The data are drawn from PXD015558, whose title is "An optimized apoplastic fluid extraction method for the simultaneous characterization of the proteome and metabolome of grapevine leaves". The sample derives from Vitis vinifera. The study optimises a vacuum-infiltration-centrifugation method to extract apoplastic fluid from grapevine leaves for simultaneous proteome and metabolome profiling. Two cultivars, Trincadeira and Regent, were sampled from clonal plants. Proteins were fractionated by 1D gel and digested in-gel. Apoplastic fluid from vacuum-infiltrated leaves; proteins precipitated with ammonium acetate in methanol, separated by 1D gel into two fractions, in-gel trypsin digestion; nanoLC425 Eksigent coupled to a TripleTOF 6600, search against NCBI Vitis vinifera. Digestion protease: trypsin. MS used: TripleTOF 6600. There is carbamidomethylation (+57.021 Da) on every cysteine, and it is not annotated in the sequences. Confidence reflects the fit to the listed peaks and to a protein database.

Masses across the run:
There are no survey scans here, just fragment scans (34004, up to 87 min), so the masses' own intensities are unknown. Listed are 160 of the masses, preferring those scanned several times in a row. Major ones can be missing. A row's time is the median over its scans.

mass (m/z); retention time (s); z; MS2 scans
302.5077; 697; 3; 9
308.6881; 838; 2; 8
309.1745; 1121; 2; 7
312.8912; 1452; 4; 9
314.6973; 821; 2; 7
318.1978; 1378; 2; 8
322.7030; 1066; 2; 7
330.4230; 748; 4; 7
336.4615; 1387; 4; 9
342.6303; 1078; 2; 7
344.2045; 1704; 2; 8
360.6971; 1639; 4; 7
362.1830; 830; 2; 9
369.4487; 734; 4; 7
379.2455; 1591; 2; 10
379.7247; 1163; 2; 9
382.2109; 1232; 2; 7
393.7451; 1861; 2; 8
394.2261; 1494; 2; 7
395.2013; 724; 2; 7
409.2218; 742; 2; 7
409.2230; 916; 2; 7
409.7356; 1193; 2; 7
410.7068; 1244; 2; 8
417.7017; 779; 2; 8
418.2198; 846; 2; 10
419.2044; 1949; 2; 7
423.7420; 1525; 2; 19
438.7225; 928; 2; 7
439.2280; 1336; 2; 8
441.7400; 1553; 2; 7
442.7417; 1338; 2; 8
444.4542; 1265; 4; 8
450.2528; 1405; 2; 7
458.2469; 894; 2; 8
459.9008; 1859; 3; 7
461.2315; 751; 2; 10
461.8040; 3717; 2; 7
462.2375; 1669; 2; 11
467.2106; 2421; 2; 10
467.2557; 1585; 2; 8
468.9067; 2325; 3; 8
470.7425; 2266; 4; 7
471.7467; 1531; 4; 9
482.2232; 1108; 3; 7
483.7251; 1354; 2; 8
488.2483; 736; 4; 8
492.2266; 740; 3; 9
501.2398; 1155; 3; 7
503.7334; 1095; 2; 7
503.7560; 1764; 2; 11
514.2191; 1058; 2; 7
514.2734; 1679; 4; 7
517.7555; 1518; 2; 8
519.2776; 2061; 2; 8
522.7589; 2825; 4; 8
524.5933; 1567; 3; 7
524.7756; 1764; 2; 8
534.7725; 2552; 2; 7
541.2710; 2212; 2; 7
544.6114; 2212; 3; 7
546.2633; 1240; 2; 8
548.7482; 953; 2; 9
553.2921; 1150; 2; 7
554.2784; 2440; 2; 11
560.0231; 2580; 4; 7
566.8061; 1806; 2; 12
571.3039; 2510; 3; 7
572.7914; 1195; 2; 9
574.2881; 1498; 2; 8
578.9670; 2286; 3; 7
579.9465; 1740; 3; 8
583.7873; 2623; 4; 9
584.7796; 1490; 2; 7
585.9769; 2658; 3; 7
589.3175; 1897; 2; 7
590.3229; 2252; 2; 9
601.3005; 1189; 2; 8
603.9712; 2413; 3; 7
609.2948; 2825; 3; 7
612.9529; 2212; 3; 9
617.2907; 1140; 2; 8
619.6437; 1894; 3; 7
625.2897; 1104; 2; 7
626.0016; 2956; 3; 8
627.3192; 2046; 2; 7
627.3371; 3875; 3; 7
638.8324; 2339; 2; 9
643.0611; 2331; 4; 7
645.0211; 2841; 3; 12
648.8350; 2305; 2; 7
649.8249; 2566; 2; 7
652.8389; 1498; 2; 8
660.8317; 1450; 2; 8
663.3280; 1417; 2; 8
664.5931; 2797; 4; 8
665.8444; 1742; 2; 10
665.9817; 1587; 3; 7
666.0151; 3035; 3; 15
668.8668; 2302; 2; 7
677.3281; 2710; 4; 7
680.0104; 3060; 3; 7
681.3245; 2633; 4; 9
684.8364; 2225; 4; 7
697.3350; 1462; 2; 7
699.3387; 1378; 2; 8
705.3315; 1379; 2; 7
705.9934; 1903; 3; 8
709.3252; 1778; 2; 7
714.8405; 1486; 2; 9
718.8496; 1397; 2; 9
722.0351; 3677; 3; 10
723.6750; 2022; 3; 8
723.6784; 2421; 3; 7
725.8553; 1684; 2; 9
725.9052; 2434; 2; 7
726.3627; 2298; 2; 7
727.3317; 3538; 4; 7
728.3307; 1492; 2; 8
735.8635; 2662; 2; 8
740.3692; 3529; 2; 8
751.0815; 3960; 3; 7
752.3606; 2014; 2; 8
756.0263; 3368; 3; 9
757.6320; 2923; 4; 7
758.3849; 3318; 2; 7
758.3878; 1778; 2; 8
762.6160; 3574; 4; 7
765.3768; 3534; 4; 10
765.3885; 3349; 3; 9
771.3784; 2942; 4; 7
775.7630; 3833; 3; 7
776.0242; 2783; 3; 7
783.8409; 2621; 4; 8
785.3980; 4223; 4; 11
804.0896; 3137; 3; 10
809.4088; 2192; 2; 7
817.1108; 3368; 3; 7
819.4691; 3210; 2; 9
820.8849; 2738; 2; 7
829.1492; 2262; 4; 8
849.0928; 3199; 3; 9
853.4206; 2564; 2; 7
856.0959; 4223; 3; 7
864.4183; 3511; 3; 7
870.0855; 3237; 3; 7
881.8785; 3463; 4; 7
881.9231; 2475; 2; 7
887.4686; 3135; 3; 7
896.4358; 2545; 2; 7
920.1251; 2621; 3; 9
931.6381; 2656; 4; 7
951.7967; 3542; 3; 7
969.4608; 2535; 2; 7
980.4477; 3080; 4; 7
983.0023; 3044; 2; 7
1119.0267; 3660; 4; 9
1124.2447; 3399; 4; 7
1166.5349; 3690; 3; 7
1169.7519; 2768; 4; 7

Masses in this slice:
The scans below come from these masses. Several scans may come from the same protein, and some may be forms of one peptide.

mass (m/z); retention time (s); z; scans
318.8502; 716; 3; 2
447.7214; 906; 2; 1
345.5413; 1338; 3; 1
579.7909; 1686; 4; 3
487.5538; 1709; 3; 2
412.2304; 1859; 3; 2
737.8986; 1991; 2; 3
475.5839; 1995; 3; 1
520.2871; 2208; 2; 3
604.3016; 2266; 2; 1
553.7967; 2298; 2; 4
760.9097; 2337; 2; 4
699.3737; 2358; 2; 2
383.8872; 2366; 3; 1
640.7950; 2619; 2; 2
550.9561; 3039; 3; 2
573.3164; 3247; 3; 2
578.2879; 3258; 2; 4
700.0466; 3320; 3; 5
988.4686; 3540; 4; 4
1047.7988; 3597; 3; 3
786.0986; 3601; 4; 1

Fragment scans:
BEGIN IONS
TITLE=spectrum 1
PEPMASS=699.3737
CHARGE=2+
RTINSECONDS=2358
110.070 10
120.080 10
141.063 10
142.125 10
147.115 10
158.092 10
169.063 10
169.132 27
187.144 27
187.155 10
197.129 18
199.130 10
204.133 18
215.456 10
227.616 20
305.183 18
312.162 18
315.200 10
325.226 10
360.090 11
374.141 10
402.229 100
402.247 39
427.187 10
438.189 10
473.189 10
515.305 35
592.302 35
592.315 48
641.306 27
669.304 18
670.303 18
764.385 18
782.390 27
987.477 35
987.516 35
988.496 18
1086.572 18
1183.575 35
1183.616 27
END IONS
Candidates, best first:
1. ITPVDDELIPTGK (0.90)
Source protein: Aldose 1-epimerase (VitviT2T_026116, A0ABY9DKX6)
Annotation: 147.12 -> y1, 187.14 -> a2, 197.13 -> b2-H2O, 204.13 -> y2, 305.18 -> y3, 402.23 -> y4, 427.19 -> int(PVDD), 473.19 -> int(DDEL), 515.31 -> y5, 592.32 -> y11^2, 641.31 -> b6, 669.30 -> int(PVDDEL), 987.52 -> y9, 1086.57 -> y10, 1183.62 -> y11

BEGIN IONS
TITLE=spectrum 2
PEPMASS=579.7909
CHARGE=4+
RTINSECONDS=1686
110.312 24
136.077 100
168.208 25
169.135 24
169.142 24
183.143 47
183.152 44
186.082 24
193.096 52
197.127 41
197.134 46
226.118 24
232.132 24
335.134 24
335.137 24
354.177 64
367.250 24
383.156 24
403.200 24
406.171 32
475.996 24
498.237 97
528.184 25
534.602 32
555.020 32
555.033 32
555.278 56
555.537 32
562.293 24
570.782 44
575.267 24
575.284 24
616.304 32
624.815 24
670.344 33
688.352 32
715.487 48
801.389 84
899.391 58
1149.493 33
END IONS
Candidates, best first:
1. VPLGYNAPQQVHITQGDHEGR (0.90)
Source protein: Purple acid phosphatase (PAP_1, A0A438I9B0)
Annotation: 136.08 -> Imm-Y, 169.14 -> a2, 197.13 -> b2, 335.13 -> int(GYN), 354.18 -> int(PQQ), 406.17 -> int(GYNA), 498.24 -> y4, 534.60 -> y14^3, 555.02 -> y20^4, 555.28 -> y20^4 13C, 555.54 -> y20^4 13C2, 575.27 -> y10^2, 575.28 -> precursor-H2O^4, 616.30 -> int(PLGYNA), 624.82 -> y11^2, 801.39 -> y14^2, 899.39 -> y8

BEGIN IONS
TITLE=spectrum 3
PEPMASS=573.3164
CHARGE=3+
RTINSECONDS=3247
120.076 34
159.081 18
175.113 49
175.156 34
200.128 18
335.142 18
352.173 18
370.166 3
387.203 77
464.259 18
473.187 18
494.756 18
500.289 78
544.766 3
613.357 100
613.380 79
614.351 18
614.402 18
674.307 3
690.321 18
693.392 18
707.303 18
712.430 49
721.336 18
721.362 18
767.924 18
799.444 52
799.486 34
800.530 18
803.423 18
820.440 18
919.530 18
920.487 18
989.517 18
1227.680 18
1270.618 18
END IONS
Candidates, best first:
1. LTNYGATVVSVILPDR (0.90)
Source protein: Aldose 1-epimerase (VitviT2T_026116, A0ABY9DKX6)
Annotation: 175.11 -> y1, 335.14 -> int(NYG), 370.17 -> y3-NH3, 387.20 -> y3, 500.29 -> y4, 613.36 -> y5, 614.35 -> y5 13C, 712.43 -> y6, 721.36 -> b7, 799.49 -> y7, 803.42 -> b8-NH3, 820.44 -> b8, 919.53 -> b9, 989.52 -> b10-NH3

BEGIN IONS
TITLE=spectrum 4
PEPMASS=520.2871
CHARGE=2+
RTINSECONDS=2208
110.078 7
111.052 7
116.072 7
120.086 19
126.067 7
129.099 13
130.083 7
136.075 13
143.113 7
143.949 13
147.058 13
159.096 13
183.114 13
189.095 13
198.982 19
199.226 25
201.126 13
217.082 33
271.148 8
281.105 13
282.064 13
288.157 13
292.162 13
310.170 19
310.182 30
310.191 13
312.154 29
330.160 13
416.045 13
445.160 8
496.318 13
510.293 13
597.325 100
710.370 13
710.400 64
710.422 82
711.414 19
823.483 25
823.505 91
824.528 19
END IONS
Candidates, best first:
1. DTLISTVYK (0.99)
Source protein: a variant or close relative of mannan endo-1,4-beta-mannosidase (MAN6_2, A0A438E0I2)
Annotation: 130.08 -> y1-NH3, 136.08 -> Imm-Y, 217.08 -> b2, 288.16 -> int(STV), 292.16 -> y2-H2O, 310.18 -> y2, 312.15 -> b3-H2O, 330.16 -> b3, 510.29 -> y4, 597.33 -> y5, 710.40 -> y6, 711.41 -> y6 13C, 823.48 -> y7

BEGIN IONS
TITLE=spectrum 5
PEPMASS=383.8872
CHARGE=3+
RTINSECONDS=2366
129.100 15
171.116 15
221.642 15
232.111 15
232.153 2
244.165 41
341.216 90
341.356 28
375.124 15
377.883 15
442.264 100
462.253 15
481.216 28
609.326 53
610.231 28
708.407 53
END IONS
Candidates, best first:
1. KFWFVTPPK (0.99)
Source protein: Purple acid phosphatase (PAP_1, A0A438I9B0)
Annotation: 129.10 -> y1-H2O, 171.12 -> y3^2, 221.64 -> y4^2, 244.17 -> y2, 341.22 -> y3, 377.88 -> precursor-H2O^3, 442.26 -> y4, 462.25 -> b3, 609.33 -> b4, 708.41 -> b5

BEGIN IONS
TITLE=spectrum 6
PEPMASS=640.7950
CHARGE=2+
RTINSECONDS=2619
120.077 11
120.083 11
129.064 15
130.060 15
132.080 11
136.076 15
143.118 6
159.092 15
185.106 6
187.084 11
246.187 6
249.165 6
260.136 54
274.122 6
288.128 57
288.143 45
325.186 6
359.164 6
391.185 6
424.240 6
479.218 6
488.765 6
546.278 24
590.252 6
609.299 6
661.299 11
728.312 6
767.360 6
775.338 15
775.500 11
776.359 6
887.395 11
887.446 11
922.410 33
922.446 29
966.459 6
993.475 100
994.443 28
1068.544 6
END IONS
Candidates, best first:
1. TWAFNDGQWR (0.99)
Source protein: mannan endo-1,4-beta-mannosidase (MAN6_2, A0A438E0I2)
Annotation: 120.08 -> Imm-F, 159.09 -> Imm-W, 260.14 -> a2, 288.13 -> b2, 359.16 -> b3, 546.28 -> y4, 590.25 -> y9^2, 661.30 -> y5, 775.34 -> y6, 922.41 -> y7, 993.48 -> y8

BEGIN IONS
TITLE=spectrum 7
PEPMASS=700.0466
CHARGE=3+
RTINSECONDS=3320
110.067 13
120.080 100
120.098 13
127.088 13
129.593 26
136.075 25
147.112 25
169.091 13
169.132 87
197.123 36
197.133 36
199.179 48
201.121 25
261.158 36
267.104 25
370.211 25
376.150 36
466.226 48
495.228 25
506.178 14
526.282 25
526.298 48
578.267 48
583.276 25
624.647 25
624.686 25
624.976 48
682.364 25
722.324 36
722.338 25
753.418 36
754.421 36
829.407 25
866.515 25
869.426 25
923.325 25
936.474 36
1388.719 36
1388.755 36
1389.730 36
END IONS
Candidates, best first:
1. ILPVEGTPYDFLNIHEIK (0.90)
Source protein: Aldose 1-epimerase (VitviT2T_026116, A0ABY9DKX6)
Annotation: 120.08 -> Imm-F, 136.08 -> Imm-Y, 147.11 -> y1, 199.18 -> a2, 376.15 -> int(PYD), 526.30 -> y4, 624.65 -> y16^3, 624.98 -> y16^3 13C, 753.42 -> y6, 829.41 -> y14-H2O^2, 866.52 -> y7, 936.47 -> y16^2, 1388.72 -> y11, 1389.73 -> y11 13C

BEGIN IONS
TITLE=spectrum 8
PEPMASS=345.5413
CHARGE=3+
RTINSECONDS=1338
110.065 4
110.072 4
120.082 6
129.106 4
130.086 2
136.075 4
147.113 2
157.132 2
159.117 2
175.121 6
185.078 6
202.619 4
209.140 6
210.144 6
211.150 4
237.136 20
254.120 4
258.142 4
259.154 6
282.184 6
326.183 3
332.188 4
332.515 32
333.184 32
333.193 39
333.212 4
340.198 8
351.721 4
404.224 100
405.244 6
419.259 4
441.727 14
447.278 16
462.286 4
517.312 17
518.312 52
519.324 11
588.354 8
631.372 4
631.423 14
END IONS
Candidates, best first:
1. HVPIAIAGTR (0.99)
Source protein: 4-hydroxy-4-methyl-2-oxoglutarate aldolase (VitviT2T_005406, A0ABY9BUE4)
Annotation: 110.07 -> b2-H2O^2, 110.07 -> Imm-H, 175.12 -> y1, 202.62 -> y4^2, 209.14 -> a2, 211.15 -> int(PI), 237.14 -> b2, 259.15 -> y5^2, 282.18 -> int(PIA), 333.19 -> y3, 351.72 -> b7^2, 404.22 -> y4, 447.28 -> b4, 517.31 -> y5, 518.31 -> b5, 519.32 -> b5 13C, 588.35 -> y6

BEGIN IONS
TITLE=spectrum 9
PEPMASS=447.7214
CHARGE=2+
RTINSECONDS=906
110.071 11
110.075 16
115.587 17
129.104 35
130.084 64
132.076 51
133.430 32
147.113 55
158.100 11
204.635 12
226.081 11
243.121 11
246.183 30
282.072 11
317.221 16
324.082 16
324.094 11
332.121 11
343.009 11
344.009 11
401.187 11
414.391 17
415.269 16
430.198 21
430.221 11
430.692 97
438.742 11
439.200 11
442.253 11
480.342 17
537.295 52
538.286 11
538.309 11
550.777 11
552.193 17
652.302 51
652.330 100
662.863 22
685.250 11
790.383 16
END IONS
Candidates, best first:
1. NQDGYAVK (0.95)
Source protein: Purple acid phosphatase (PAP_1, A0A438I9B0)
Annotation: 129.10 -> y1-H2O, 130.08 -> y1-NH3, 147.11 -> y1, 226.08 -> b2-NH3, 246.18 -> y2, 317.22 -> y3, 439.20 -> precursor-NH3^2, 537.30 -> y5, 652.33 -> y6

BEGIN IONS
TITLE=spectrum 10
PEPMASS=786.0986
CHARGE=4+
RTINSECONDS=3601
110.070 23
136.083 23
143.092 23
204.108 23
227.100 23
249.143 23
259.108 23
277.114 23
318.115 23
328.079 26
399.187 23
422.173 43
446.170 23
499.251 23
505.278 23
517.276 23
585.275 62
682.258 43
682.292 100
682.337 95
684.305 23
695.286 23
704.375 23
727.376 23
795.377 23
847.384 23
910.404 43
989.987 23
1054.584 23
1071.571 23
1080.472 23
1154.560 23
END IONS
Candidates, best first:
1. EFECPDDVYVLDHAEEIGIDLPYSCR (0.60)
2. anything else (0.40)
Source protein: Transmembrane 9 superfamily member (TMN1_2, A0A438GUT2), if the peptide is right
Annotation: 110.07 -> Imm-H, 259.11 -> b2-H2O, 277.11 -> b2, 318.12 -> y2-NH3, 422.17 -> y3, 682.29 -> y5, 795.38 -> y6, 910.40 -> y7, 1080.47 -> y9

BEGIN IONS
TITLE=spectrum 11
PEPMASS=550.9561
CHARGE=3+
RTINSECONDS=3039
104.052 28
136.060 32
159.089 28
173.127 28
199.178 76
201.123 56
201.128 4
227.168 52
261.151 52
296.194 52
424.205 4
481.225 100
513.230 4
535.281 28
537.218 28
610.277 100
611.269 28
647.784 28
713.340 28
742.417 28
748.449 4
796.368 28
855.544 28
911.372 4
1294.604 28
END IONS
Candidates, best first:
1. LILSLSNNWEGYGGK (0.90)
Source protein: mannan endo-1,4-beta-mannosidase (MAN6_2, A0A438E0I2)
Annotation: 159.09 -> Imm-W, 173.13 -> int(LS-CO), 199.18 -> a2, 201.12 -> int(LS), 227.17 -> b2, 261.15 -> y3, 424.21 -> y4, 481.23 -> y5, 610.28 -> y6, 647.78 -> y12-NH3^2, 796.37 -> y7

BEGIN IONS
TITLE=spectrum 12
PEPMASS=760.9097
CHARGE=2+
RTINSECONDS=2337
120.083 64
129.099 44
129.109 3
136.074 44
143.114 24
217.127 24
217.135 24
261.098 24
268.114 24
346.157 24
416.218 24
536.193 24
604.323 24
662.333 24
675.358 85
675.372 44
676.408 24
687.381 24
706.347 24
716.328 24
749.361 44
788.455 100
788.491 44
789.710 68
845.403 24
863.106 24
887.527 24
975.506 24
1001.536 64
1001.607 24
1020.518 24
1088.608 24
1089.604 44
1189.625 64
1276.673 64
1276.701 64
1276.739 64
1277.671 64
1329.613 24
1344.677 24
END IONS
Candidates, best first:
1. FPSTSNVIALQSTR (0.99)
Source protein: mannan endo-1,4-beta-mannosidase (MAN6_2, A0A438E0I2)
Annotation: 120.08 -> Imm-F, 217.14 -> a2, 346.16 -> y3-NH3, 604.32 -> y5, 675.37 -> y6, 687.38 -> y13^2, 716.33 -> b7-NH3, 788.46 -> y7, 887.53 -> y8, 1001.61 -> y9, 1088.61 -> y10, 1189.63 -> y11, 1276.67 -> y12, 1277.67 -> y12 13C, 1329.61 -> b13-NH3

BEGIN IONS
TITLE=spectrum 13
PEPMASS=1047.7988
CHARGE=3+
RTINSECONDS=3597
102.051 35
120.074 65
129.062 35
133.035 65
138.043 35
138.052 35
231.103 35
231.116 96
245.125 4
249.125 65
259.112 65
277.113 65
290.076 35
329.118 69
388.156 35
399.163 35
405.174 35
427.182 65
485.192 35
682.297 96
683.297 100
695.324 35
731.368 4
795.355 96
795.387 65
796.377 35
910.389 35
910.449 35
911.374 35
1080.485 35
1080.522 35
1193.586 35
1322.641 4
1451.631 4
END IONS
Candidates, best first:
1. EFECPDDVYVLDHAEEIGIDLPYSCR (0.90)
Source protein: Transmembrane 9 superfamily member (TMN1_2, A0A438GUT2)
Annotation: 102.05 -> a1, 249.13 -> a2, 259.11 -> b2-H2O, 277.11 -> b2, 388.16 -> b3-H2O, 427.18 -> int(PDDV), 682.30 -> y5, 795.39 -> y6, 796.38 -> y6 13C, 910.39 -> y7, 1080.52 -> y9, 1193.59 -> y10, 1322.64 -> y11, 1451.63 -> y12

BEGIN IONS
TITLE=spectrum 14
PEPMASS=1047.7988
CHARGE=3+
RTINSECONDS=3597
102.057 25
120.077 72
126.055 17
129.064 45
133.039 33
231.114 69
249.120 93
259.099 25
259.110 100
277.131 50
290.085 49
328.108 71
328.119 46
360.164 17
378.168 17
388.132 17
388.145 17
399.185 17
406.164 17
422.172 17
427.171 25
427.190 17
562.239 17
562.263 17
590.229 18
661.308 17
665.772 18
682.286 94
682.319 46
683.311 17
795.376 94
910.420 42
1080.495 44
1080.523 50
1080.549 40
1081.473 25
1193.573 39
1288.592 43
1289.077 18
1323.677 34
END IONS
The same precursor as scan 13 and at about the same time. Shared peaks include that scan's y5, y6, y9 and y10.
Candidates, best first:
1. EFECPDDVYVLDHAEEIGIDLPYSCR (0.90)
Source protein: Transmembrane 9 superfamily member (TMN1_2, A0A438GUT2)
Annotation: 102.06 -> a1, 120.08 -> Imm-F, 133.04 -> Imm-C(cam), 249.12 -> a2, 259.11 -> b2-H2O, 328.11 -> int(PDD), 378.17 -> a3, 388.15 -> b3-H2O, 406.16 -> b3, 422.17 -> y3, 682.29 -> y5, 795.38 -> y6, 910.42 -> y7, 1080.52 -> y9, 1193.57 -> y10, 1288.59 -> y22^2, 1289.08 -> y22^2 13C

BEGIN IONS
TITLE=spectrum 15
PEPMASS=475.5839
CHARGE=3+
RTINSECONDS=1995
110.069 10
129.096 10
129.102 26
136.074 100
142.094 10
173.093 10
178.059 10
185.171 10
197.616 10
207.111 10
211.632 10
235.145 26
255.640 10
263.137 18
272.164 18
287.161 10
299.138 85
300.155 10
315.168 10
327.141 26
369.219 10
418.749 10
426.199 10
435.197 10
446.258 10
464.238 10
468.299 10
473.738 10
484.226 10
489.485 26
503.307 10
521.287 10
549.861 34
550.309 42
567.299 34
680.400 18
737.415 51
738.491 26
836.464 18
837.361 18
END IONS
Candidates, best first:
1. YYYVVGIGHTPR (0.99)
Source protein: Purple acid phosphatase (PAP_1, A0A438I9B0)
Annotation: 110.07 -> Imm-H, 136.07 -> Imm-Y, 255.64 -> y4^2, 272.16 -> y2, 299.14 -> a2, 327.14 -> b2, 369.22 -> y7^2, 418.75 -> y8^2, 468.30 -> y9^2, 567.30 -> y5, 680.40 -> y6, 737.42 -> y7, 836.46 -> y8

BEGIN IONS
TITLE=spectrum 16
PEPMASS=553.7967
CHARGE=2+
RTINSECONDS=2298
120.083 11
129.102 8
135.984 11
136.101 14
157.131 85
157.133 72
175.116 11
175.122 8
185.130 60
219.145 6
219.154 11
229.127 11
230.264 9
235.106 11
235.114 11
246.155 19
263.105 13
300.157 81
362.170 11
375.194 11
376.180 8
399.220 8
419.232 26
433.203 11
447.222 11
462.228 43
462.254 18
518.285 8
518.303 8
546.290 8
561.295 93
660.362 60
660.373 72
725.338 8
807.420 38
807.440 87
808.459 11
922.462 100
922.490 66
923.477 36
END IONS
Candidates, best first:
1. ALDFVVSEAR (0.99)
Source protein: mannan endo-1,4-beta-mannosidase (MAN6_2, A0A438E0I2)
Annotation: 120.08 -> Imm-F, 157.13 -> a2, 175.12 -> y1, 185.13 -> b2, 229.13 -> y2-NH3, 235.11 -> int(DF-CO), 246.16 -> y2, 263.11 -> int(DF), 300.16 -> b3, 362.17 -> int(DFV), 375.19 -> y3, 376.18 -> int(LDF), 419.23 -> a4, 447.22 -> b4, 462.23 -> y4, 518.29 -> y9^2, 518.30 -> a5, 546.29 -> b5, 561.30 -> y5, 660.37 -> y6, 807.44 -> y7, 922.46 -> y8, 923.48 -> y8 13C

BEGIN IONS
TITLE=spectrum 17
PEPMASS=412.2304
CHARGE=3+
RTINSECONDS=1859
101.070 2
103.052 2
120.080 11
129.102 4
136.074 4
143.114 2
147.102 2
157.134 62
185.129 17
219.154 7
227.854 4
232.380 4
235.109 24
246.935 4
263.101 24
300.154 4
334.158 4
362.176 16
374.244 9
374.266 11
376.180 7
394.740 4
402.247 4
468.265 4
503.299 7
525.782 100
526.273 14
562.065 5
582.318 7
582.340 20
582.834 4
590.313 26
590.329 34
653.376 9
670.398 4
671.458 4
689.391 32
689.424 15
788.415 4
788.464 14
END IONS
Relative to scan 16, this peptide measures about 128.09 Da heavier. Shared peaks include scan 16's b2 and b3. Moved by the same mass, divided by the ion's charge: scan 16's y2 to 374.24 (y3 here), y4 to 590.33 (y5 here), y5 to 689.39 (y6 here), y6 to 788.46 (y7 here), y9^2 to 582.32 (y10^2 here).
Candidates, best first:
1. ALDFVVSEARK (0.99)
Source protein: mannan endo-1,4-beta-mannosidase (MAN6_2, A0A438E0I2)
Annotation: 120.08 -> Imm-F, 129.10 -> y1-H2O, 157.13 -> a2, 185.13 -> b2, 235.11 -> int(DF-CO), 263.10 -> int(DF), 300.15 -> b3, 362.18 -> int(DFV), 374.24 -> y3, 376.18 -> int(LDF), 394.74 -> y7^2, 468.27 -> y8^2, 503.30 -> y4, 525.78 -> y9^2, 582.32 -> y10^2, 590.33 -> y5, 689.39 -> y6, 788.46 -> y7

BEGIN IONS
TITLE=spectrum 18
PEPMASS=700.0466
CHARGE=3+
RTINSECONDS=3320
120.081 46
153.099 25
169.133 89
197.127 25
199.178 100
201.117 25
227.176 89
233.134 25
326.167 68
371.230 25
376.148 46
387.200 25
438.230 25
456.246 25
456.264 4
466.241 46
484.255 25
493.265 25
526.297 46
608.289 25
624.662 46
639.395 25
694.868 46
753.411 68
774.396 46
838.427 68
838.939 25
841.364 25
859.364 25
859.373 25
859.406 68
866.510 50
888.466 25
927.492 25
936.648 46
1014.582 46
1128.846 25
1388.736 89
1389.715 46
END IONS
The same precursor as scan 7 and at about the same time. The peaks in common include scan 7's y4, y6, y7 and y11.
Candidates, best first:
1. ILPVEGTPYDFLNIHEIK (0.90)
Source protein: Aldose 1-epimerase (VitviT2T_026116, A0ABY9DKX6)
Annotation: 120.08 -> Imm-F, 169.13 -> int(PV-CO), 197.13 -> int(PV), 199.18 -> a2, 227.18 -> b2, 326.17 -> int(PVE), 371.23 -> y3-H2O, 376.15 -> int(PYD), 526.30 -> y4, 624.66 -> y16^3, 639.40 -> y5, 694.87 -> y11^2, 753.41 -> y6, 838.43 -> y14^2, 838.94 -> y14^2 13C, 866.51 -> y7, 927.49 -> y16-H2O^2, 1388.74 -> y11

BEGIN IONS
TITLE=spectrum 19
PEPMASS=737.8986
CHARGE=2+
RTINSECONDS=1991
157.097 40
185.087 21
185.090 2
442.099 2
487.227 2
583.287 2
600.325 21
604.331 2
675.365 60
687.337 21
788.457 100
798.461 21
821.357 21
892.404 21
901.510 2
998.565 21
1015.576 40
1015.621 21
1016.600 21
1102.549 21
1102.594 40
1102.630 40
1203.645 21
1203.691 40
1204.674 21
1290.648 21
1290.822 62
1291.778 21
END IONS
Candidates, best first:
1. SPSTSNIIALQSTR (0.99)
Source protein: a variant or close relative of mannan endo-1,4-beta-mannosidase (MAN6_2, A0A438E0I2)
Annotation: 157.10 -> a2, 185.09 -> b2, 604.33 -> y5, 675.37 -> y6, 687.34 -> b7, 788.46 -> y7, 901.51 -> y8, 998.57 -> y9-NH3, 1015.58 -> y9, 1102.63 -> y10, 1203.69 -> y11, 1204.67 -> y11 13C, 1290.65 -> y12

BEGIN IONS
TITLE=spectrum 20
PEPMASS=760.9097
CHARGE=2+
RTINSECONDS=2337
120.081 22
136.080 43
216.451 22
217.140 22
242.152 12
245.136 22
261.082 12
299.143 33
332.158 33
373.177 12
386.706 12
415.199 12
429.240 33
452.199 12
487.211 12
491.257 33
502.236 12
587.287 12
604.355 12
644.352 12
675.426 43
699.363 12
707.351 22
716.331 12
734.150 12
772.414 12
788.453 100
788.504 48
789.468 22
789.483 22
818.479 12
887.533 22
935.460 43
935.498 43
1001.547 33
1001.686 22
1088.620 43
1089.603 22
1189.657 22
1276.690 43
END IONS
Same precursor as scan 12 and at about the same time. Recurring here: that scan's y7, y8, y10 and y12.
Candidates, best first:
1. FPSTSNVIALQSTR (0.99)
Source protein: mannan endo-1,4-beta-mannosidase (MAN6_2, A0A438E0I2)
Annotation: 120.08 -> Imm-F, 217.14 -> a2, 242.15 -> int(LQ), 245.14 -> b2, 332.16 -> b3, 373.18 -> int(PSTS), 415.20 -> b4-H2O, 487.21 -> int(PSTSN), 491.26 -> y4, 502.24 -> b5-H2O, 604.36 -> y5, 716.33 -> b7-NH3, 788.45 -> y7, 789.47 -> y7 13C, 887.53 -> y8, 1001.55 -> y9, 1088.62 -> y10, 1189.66 -> y11, 1276.69 -> y12

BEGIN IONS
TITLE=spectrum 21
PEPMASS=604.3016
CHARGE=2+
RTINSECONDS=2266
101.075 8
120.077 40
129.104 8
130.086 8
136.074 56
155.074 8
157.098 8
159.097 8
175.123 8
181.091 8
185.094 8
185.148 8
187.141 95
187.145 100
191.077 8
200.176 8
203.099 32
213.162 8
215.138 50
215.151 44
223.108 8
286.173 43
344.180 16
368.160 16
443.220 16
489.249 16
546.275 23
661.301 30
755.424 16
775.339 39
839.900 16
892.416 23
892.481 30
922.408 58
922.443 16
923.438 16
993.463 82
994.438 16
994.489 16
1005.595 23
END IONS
Candidates, best first:
1. TLAFNDGQWR (0.90)
Source protein: a variant or close relative of mannan endo-1,4-beta-mannosidase (MAN6_2, A0A438E0I2)
Annotation: 120.08 -> Imm-F, 175.12 -> y1, 187.15 -> a2, 215.14 -> b2, 286.17 -> b3, 489.25 -> y3, 546.28 -> y4, 661.30 -> y5, 775.34 -> y6, 922.41 -> y7, 993.46 -> y8

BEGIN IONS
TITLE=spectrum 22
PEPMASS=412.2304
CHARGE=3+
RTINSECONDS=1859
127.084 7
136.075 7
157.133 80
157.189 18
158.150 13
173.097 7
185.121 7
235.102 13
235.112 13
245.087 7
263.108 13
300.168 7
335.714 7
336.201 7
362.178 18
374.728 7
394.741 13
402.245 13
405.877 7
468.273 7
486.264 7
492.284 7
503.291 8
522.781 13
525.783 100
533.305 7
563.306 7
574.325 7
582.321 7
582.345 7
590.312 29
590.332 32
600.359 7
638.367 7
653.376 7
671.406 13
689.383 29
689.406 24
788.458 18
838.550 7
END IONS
Same precursor as scan 17 and at about the same time. The peaks in common include that scan's y4, y5, y6, y7, y7^2, y8^2, y9^2 and y10^2.
Candidates, best first:
1. ALDFVVSEARK (0.99)
Source protein: mannan endo-1,4-beta-mannosidase (MAN6_2, A0A438E0I2)
Annotation: 157.13 -> a2, 336.20 -> y6-H2O^2, 394.74 -> y7^2, 468.27 -> y8^2, 486.26 -> y4-NH3, 503.29 -> y4, 525.78 -> y9^2, 582.32 -> y10^2, 590.33 -> y5, 671.41 -> y6-H2O, 689.38 -> y6, 788.46 -> y7

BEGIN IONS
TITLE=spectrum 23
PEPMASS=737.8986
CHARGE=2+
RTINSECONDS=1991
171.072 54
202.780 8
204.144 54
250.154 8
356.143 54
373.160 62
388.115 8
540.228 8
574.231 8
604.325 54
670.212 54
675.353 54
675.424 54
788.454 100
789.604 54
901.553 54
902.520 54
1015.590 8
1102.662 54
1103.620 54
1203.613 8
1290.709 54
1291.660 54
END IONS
The same precursor as scan 19 and at about the same time. Shared peaks include that scan's y5, y6, y7 and y9.
Candidates, best first:
1. SPSTSNIIALQSTR (0.99)
Source protein: a variant or close relative of mannan endo-1,4-beta-mannosidase (MAN6_2, A0A438E0I2)
Annotation: 373.16 -> b4, 574.23 -> b6, 604.33 -> y5, 675.35 -> y6, 788.45 -> y7, 901.55 -> y8, 1015.59 -> y9, 1102.66 -> y10, 1203.61 -> y11, 1290.71 -> y12

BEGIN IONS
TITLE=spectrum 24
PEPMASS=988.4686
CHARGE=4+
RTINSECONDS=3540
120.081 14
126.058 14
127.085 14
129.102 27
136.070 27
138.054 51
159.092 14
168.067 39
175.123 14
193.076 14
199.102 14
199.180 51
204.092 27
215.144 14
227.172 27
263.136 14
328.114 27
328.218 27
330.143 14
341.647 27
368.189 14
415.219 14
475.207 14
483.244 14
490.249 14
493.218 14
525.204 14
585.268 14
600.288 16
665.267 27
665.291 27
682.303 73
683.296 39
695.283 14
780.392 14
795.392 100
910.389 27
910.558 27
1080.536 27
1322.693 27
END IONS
Against scan 13, this peptide measures about 809.47 Da heavier. The peaks in common include that scan's y5, y6, y7 and y9.
Candidates, best first:
1. LITPEGAKEFECPDDVYVLDHAEEIGIDLPYSCR (0.90)
Source protein: Transmembrane 9 superfamily member (TMN1_2, A0A438GUT2)
Annotation: 120.08 -> Imm-F, 175.12 -> y1, 199.18 -> a2, 215.14 -> int(IT), 227.17 -> b2, 328.11 -> int(PDD), 328.22 -> b3, 341.65 -> y5^2, 585.27 -> y4, 665.27 -> y5-NH3, 682.30 -> y5, 683.30 -> y5 13C, 795.39 -> y6, 910.39 -> y7, 1080.54 -> y9, 1322.69 -> y11

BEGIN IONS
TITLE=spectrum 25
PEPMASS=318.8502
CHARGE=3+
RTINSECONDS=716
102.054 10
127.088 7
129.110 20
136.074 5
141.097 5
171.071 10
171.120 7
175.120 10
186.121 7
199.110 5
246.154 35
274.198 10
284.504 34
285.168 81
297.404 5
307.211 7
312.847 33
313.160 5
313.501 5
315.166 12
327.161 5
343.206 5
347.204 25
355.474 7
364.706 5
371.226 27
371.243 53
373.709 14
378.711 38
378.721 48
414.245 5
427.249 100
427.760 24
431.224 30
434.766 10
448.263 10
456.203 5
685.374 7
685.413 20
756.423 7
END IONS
Candidates, best first:
1. TPAGEKPVR (0.99)
Source protein: Malate dehydrogenase (VIT_07s0005g03350, F6HZK0)
Annotation: 102.05 -> Imm-E, 175.12 -> y1, 186.12 -> y3^2, 199.11 -> b2, 274.20 -> y2, 285.17 -> y8^3, 312.85 -> precursor-H2O^3, 315.17 -> int(GEK), 327.16 -> b4, 343.21 -> y6^2, 371.24 -> y3, 378.72 -> y7^2, 427.25 -> y8^2, 456.20 -> b5, 685.41 -> y6, 756.42 -> y7

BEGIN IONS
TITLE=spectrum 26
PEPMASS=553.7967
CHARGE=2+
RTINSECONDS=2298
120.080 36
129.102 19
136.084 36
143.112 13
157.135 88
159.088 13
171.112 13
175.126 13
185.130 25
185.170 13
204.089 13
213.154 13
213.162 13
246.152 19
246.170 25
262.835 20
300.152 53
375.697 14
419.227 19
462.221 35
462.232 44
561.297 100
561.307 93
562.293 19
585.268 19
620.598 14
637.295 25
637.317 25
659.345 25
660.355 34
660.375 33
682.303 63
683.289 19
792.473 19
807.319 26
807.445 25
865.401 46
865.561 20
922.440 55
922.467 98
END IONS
Same precursor as scan 16 and at about the same time. Recurring here: scan 16's b2, b3, y2, y4, y5, y6, y7 and y8.
Candidates, best first:
1. ALDFVVSEAR (0.99)
Source protein: mannan endo-1,4-beta-mannosidase (MAN6_2, A0A438E0I2)
Annotation: 120.08 -> Imm-F, 157.14 -> a2, 175.13 -> y1, 185.13 -> b2, 246.15 -> y2, 300.15 -> b3, 462.23 -> y4, 561.30 -> y5, 562.29 -> y5 13C, 660.38 -> y6, 807.45 -> y7, 922.47 -> y8

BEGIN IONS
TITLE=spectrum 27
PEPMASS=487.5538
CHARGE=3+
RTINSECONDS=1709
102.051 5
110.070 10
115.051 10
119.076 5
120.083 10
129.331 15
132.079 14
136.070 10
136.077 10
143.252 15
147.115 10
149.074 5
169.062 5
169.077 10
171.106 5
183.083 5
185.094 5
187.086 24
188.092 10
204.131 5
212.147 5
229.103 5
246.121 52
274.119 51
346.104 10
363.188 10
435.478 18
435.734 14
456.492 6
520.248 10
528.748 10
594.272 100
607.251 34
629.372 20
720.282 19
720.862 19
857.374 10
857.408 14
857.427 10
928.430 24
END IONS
Candidates, best first:
1. SWMQAHIEDSEK (0.99)
Source protein: mannan endo-1,4-beta-mannosidase (MAN6_2, A0A438E0I2)
Annotation: 110.07 -> Imm-H, 147.12 -> y1, 246.12 -> a2, 274.12 -> b2, 363.19 -> y3, 520.25 -> y9-NH3^2, 528.75 -> y9^2, 594.27 -> y10^2, 607.25 -> y5, 857.41 -> y7, 928.43 -> y8

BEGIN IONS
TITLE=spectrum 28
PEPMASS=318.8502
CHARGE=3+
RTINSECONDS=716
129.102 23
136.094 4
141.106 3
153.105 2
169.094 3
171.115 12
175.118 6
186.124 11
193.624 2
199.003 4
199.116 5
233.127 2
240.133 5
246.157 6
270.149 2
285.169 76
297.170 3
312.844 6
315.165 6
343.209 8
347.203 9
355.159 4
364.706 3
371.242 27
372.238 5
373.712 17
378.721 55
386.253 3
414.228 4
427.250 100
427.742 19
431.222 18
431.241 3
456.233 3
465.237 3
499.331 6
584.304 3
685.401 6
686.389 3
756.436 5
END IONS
Same precursor as scan 25 and at about the same time. Shared peaks include scan 25's y3, y3^2, y6, y6^2, y7, y7^2, y8^2 and y8^3.
Candidates, best first:
1. TPAGEKPVR (0.99)
Source protein: Malate dehydrogenase (VIT_07s0005g03350, F6HZK0)
Annotation: 169.09 -> int(PA), 171.12 -> a2, 175.12 -> y1, 186.12 -> y3^2, 270.15 -> b3, 285.17 -> y8^3, 312.84 -> precursor-H2O^3, 315.17 -> int(GEK), 343.21 -> y6^2, 355.16 -> int(PAGE), 371.24 -> y3, 378.72 -> y7^2, 427.25 -> y8^2, 499.33 -> y4, 584.30 -> b6, 685.40 -> y6, 756.44 -> y7

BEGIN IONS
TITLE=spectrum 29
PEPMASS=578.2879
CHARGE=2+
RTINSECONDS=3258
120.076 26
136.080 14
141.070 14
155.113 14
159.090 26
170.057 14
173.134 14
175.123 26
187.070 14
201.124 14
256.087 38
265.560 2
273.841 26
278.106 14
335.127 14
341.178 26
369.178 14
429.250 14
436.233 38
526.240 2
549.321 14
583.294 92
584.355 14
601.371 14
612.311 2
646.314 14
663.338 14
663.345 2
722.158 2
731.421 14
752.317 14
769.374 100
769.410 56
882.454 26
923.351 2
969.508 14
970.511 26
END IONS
Candidates, best first:
1. ADSLWFFNR (0.90)
Source protein: Purple acid phosphatase (PAP_1, A0A438I9B0)
Annotation: 159.09 -> Imm-W, 175.12 -> y1, 187.07 -> b2, 201.12 -> int(SL), 256.09 -> b3-H2O, 369.18 -> b4-H2O, 436.23 -> y3, 583.29 -> y4, 769.37 -> y5, 882.45 -> y6, 969.51 -> y7

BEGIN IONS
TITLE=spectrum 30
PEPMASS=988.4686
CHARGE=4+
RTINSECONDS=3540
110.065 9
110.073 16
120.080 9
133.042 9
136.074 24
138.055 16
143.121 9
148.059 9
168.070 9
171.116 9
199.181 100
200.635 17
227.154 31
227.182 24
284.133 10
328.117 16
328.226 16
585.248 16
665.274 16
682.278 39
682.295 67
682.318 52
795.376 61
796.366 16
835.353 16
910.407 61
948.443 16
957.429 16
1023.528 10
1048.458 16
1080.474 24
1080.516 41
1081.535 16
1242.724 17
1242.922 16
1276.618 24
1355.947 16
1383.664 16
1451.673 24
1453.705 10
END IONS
The same precursor as scan 24 and at about the same time. Shared peaks include that scan's b3, y5, y6, y7 and y9.
Candidates, best first:
1. LITPEGAKEFECPDDVYVLDHAEEIGIDLPYSCR (0.90)
Source protein: Transmembrane 9 superfamily member (TMN1_2, A0A438GUT2)
Annotation: 110.07 -> Imm-H, 120.08 -> Imm-F, 133.04 -> Imm-C(cam), 136.07 -> Imm-Y, 143.12 -> int(IG-CO), 171.12 -> int(IG), 199.18 -> a2, 227.18 -> b2, 328.12 -> int(PDD), 328.23 -> b3, 585.25 -> y4, 665.27 -> y5-NH3, 682.30 -> y5, 795.38 -> y6, 796.37 -> y6 13C, 910.41 -> y7, 1023.53 -> y8, 1080.52 -> y9, 1081.54 -> y9 13C, 1451.67 -> y12

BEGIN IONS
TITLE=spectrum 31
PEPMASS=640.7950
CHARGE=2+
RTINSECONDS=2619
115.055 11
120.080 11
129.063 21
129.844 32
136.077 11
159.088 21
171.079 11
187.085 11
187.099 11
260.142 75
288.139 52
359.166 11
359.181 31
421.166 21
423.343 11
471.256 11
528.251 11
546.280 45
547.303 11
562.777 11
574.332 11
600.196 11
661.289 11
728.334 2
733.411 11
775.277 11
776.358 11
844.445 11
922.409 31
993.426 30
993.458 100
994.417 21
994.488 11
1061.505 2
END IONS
The same precursor as scan 6 and at about the same time. The peaks in common include scan 6's b3, y4, y5, y7 and y8.
Candidates, best first:
1. TWAFNDGQWR (0.90)
Source protein: mannan endo-1,4-beta-mannosidase (MAN6_2, A0A438E0I2)
Annotation: 120.08 -> Imm-F, 260.14 -> a2, 288.14 -> b2, 359.17 -> b3, 546.28 -> y4, 661.29 -> y5, 775.28 -> b7-NH3, 922.41 -> y7, 993.46 -> y8

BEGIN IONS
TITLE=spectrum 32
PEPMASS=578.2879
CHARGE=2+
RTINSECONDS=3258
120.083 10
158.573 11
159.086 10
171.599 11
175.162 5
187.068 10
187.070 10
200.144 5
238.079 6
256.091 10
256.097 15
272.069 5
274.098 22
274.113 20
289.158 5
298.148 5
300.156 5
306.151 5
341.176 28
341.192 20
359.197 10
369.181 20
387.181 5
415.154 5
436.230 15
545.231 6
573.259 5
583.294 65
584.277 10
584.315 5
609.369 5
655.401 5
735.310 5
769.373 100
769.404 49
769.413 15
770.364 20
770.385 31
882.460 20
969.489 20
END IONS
The same precursor as scan 29 and at about the same time. The peaks in common include scan 29's b2, y3, y4, y5, y6 and y7.
Candidates, best first:
1. ADSLWFFNR (0.90)
Source protein: Purple acid phosphatase (PAP_1, A0A438I9B0)
Annotation: 120.08 -> Imm-F, 187.07 -> b2, 256.09 -> b3-H2O, 274.10 -> b3, 289.16 -> y2, 369.18 -> b4-H2O, 387.18 -> b4, 436.23 -> y3, 573.26 -> b5, 583.29 -> y4, 769.37 -> y5, 770.36 -> y5 13C, 882.46 -> y6, 969.49 -> y7

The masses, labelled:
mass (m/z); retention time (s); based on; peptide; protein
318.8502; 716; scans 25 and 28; TPAGEKPVR; Malate dehydrogenase (F6HZK0)
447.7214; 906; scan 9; NQDGYAVK; Purple acid phosphatase (A0A438I9B0)
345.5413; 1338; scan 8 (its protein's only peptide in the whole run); HVPIAIAGTR; 4-hydroxy-4-methyl-2-oxoglutarate aldolase (A0ABY9BUE4) (rests on one peptide)
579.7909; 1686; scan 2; VPLGYNAPQQVHITQGDHEGR; Purple acid phosphatase (A0A438I9B0)
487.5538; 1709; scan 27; SWMQAHIEDSEK; mannan endo-1,4-beta-mannosidase (A0A438E0I2)
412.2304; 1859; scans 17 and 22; ALDFVVSEARK; mannan endo-1,4-beta-mannosidase (A0A438E0I2)
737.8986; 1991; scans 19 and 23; SPSTSNIIALQSTR; a variant or close relative of mannan endo-1,4-beta-mannosidase (A0A438E0I2)
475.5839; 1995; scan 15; YYYVVGIGHTPR; Purple acid phosphatase (A0A438I9B0)
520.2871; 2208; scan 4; DTLISTVYK; a variant or close relative of mannan endo-1,4-beta-mannosidase (A0A438E0I2)
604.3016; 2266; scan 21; TLAFNDGQWR; a variant or close relative of mannan endo-1,4-beta-mannosidase (A0A438E0I2)
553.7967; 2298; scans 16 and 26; ALDFVVSEAR; mannan endo-1,4-beta-mannosidase (A0A438E0I2)
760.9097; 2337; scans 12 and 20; FPSTSNVIALQSTR; mannan endo-1,4-beta-mannosidase (A0A438E0I2)
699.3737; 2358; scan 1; ITPVDDELIPTGK; Aldose 1-epimerase (A0ABY9DKX6)
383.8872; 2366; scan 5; KFWFVTPPK; Purple acid phosphatase (A0A438I9B0)
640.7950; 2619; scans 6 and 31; TWAFNDGQWR; mannan endo-1,4-beta-mannosidase (A0A438E0I2)
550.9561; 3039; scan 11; LILSLSNNWEGYGGK; mannan endo-1,4-beta-mannosidase (A0A438E0I2)
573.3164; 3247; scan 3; LTNYGATVVSVILPDR; Aldose 1-epimerase (A0ABY9DKX6)
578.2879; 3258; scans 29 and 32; ADSLWFFNR; Purple acid phosphatase (A0A438I9B0)
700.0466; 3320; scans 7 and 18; ILPVEGTPYDFLNIHEIK; Aldose 1-epimerase (A0ABY9DKX6)
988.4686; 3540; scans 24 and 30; LITPEGAKEFECPDDVYVLDHAEEIGIDLPYSCR; Transmembrane 9 superfamily member (A0A438GUT2)
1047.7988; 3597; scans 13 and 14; EFECPDDVYVLDHAEEIGIDLPYSCR; Transmembrane 9 superfamily member (A0A438GUT2)
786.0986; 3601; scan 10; EFECPDDVYVLDHAEEIGIDLPYSCR (uncertain); Transmembrane 9 superfamily member (A0A438GUT2), if the peptide is right

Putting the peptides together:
- Scans 1, 3, 7 and 18: 3 peptides of Aldose 1-epimerase (VitviT2T_026116, A0ABY9DKX6). These scans cover residues 41-56 and 213-243 of its 354 residues.
- Scans 2, 5, 9, 15, 29 and 32: 5 peptides of Purple acid phosphatase (PAP_1, A0A438I9B0). These scans cover residues 56-76, 137-157 and 462-478 of its 491 residues.
- Scans 4, 6, 11, 12, 16, 17, 19, 20, 21, 22, 23, 26, 27 and 31: 9 peptides of mannan endo-1,4-beta-mannosidase (MAN6_2, A0A438E0I2) or of its close relatives.
- Scans 13, 14, 24 and 30: 2 peptides of Transmembrane 9 superfamily member (TMN1_2, A0A438GUT2). These scans cover residues 547-580 of its 637 residues. Scan 10 may belong here too.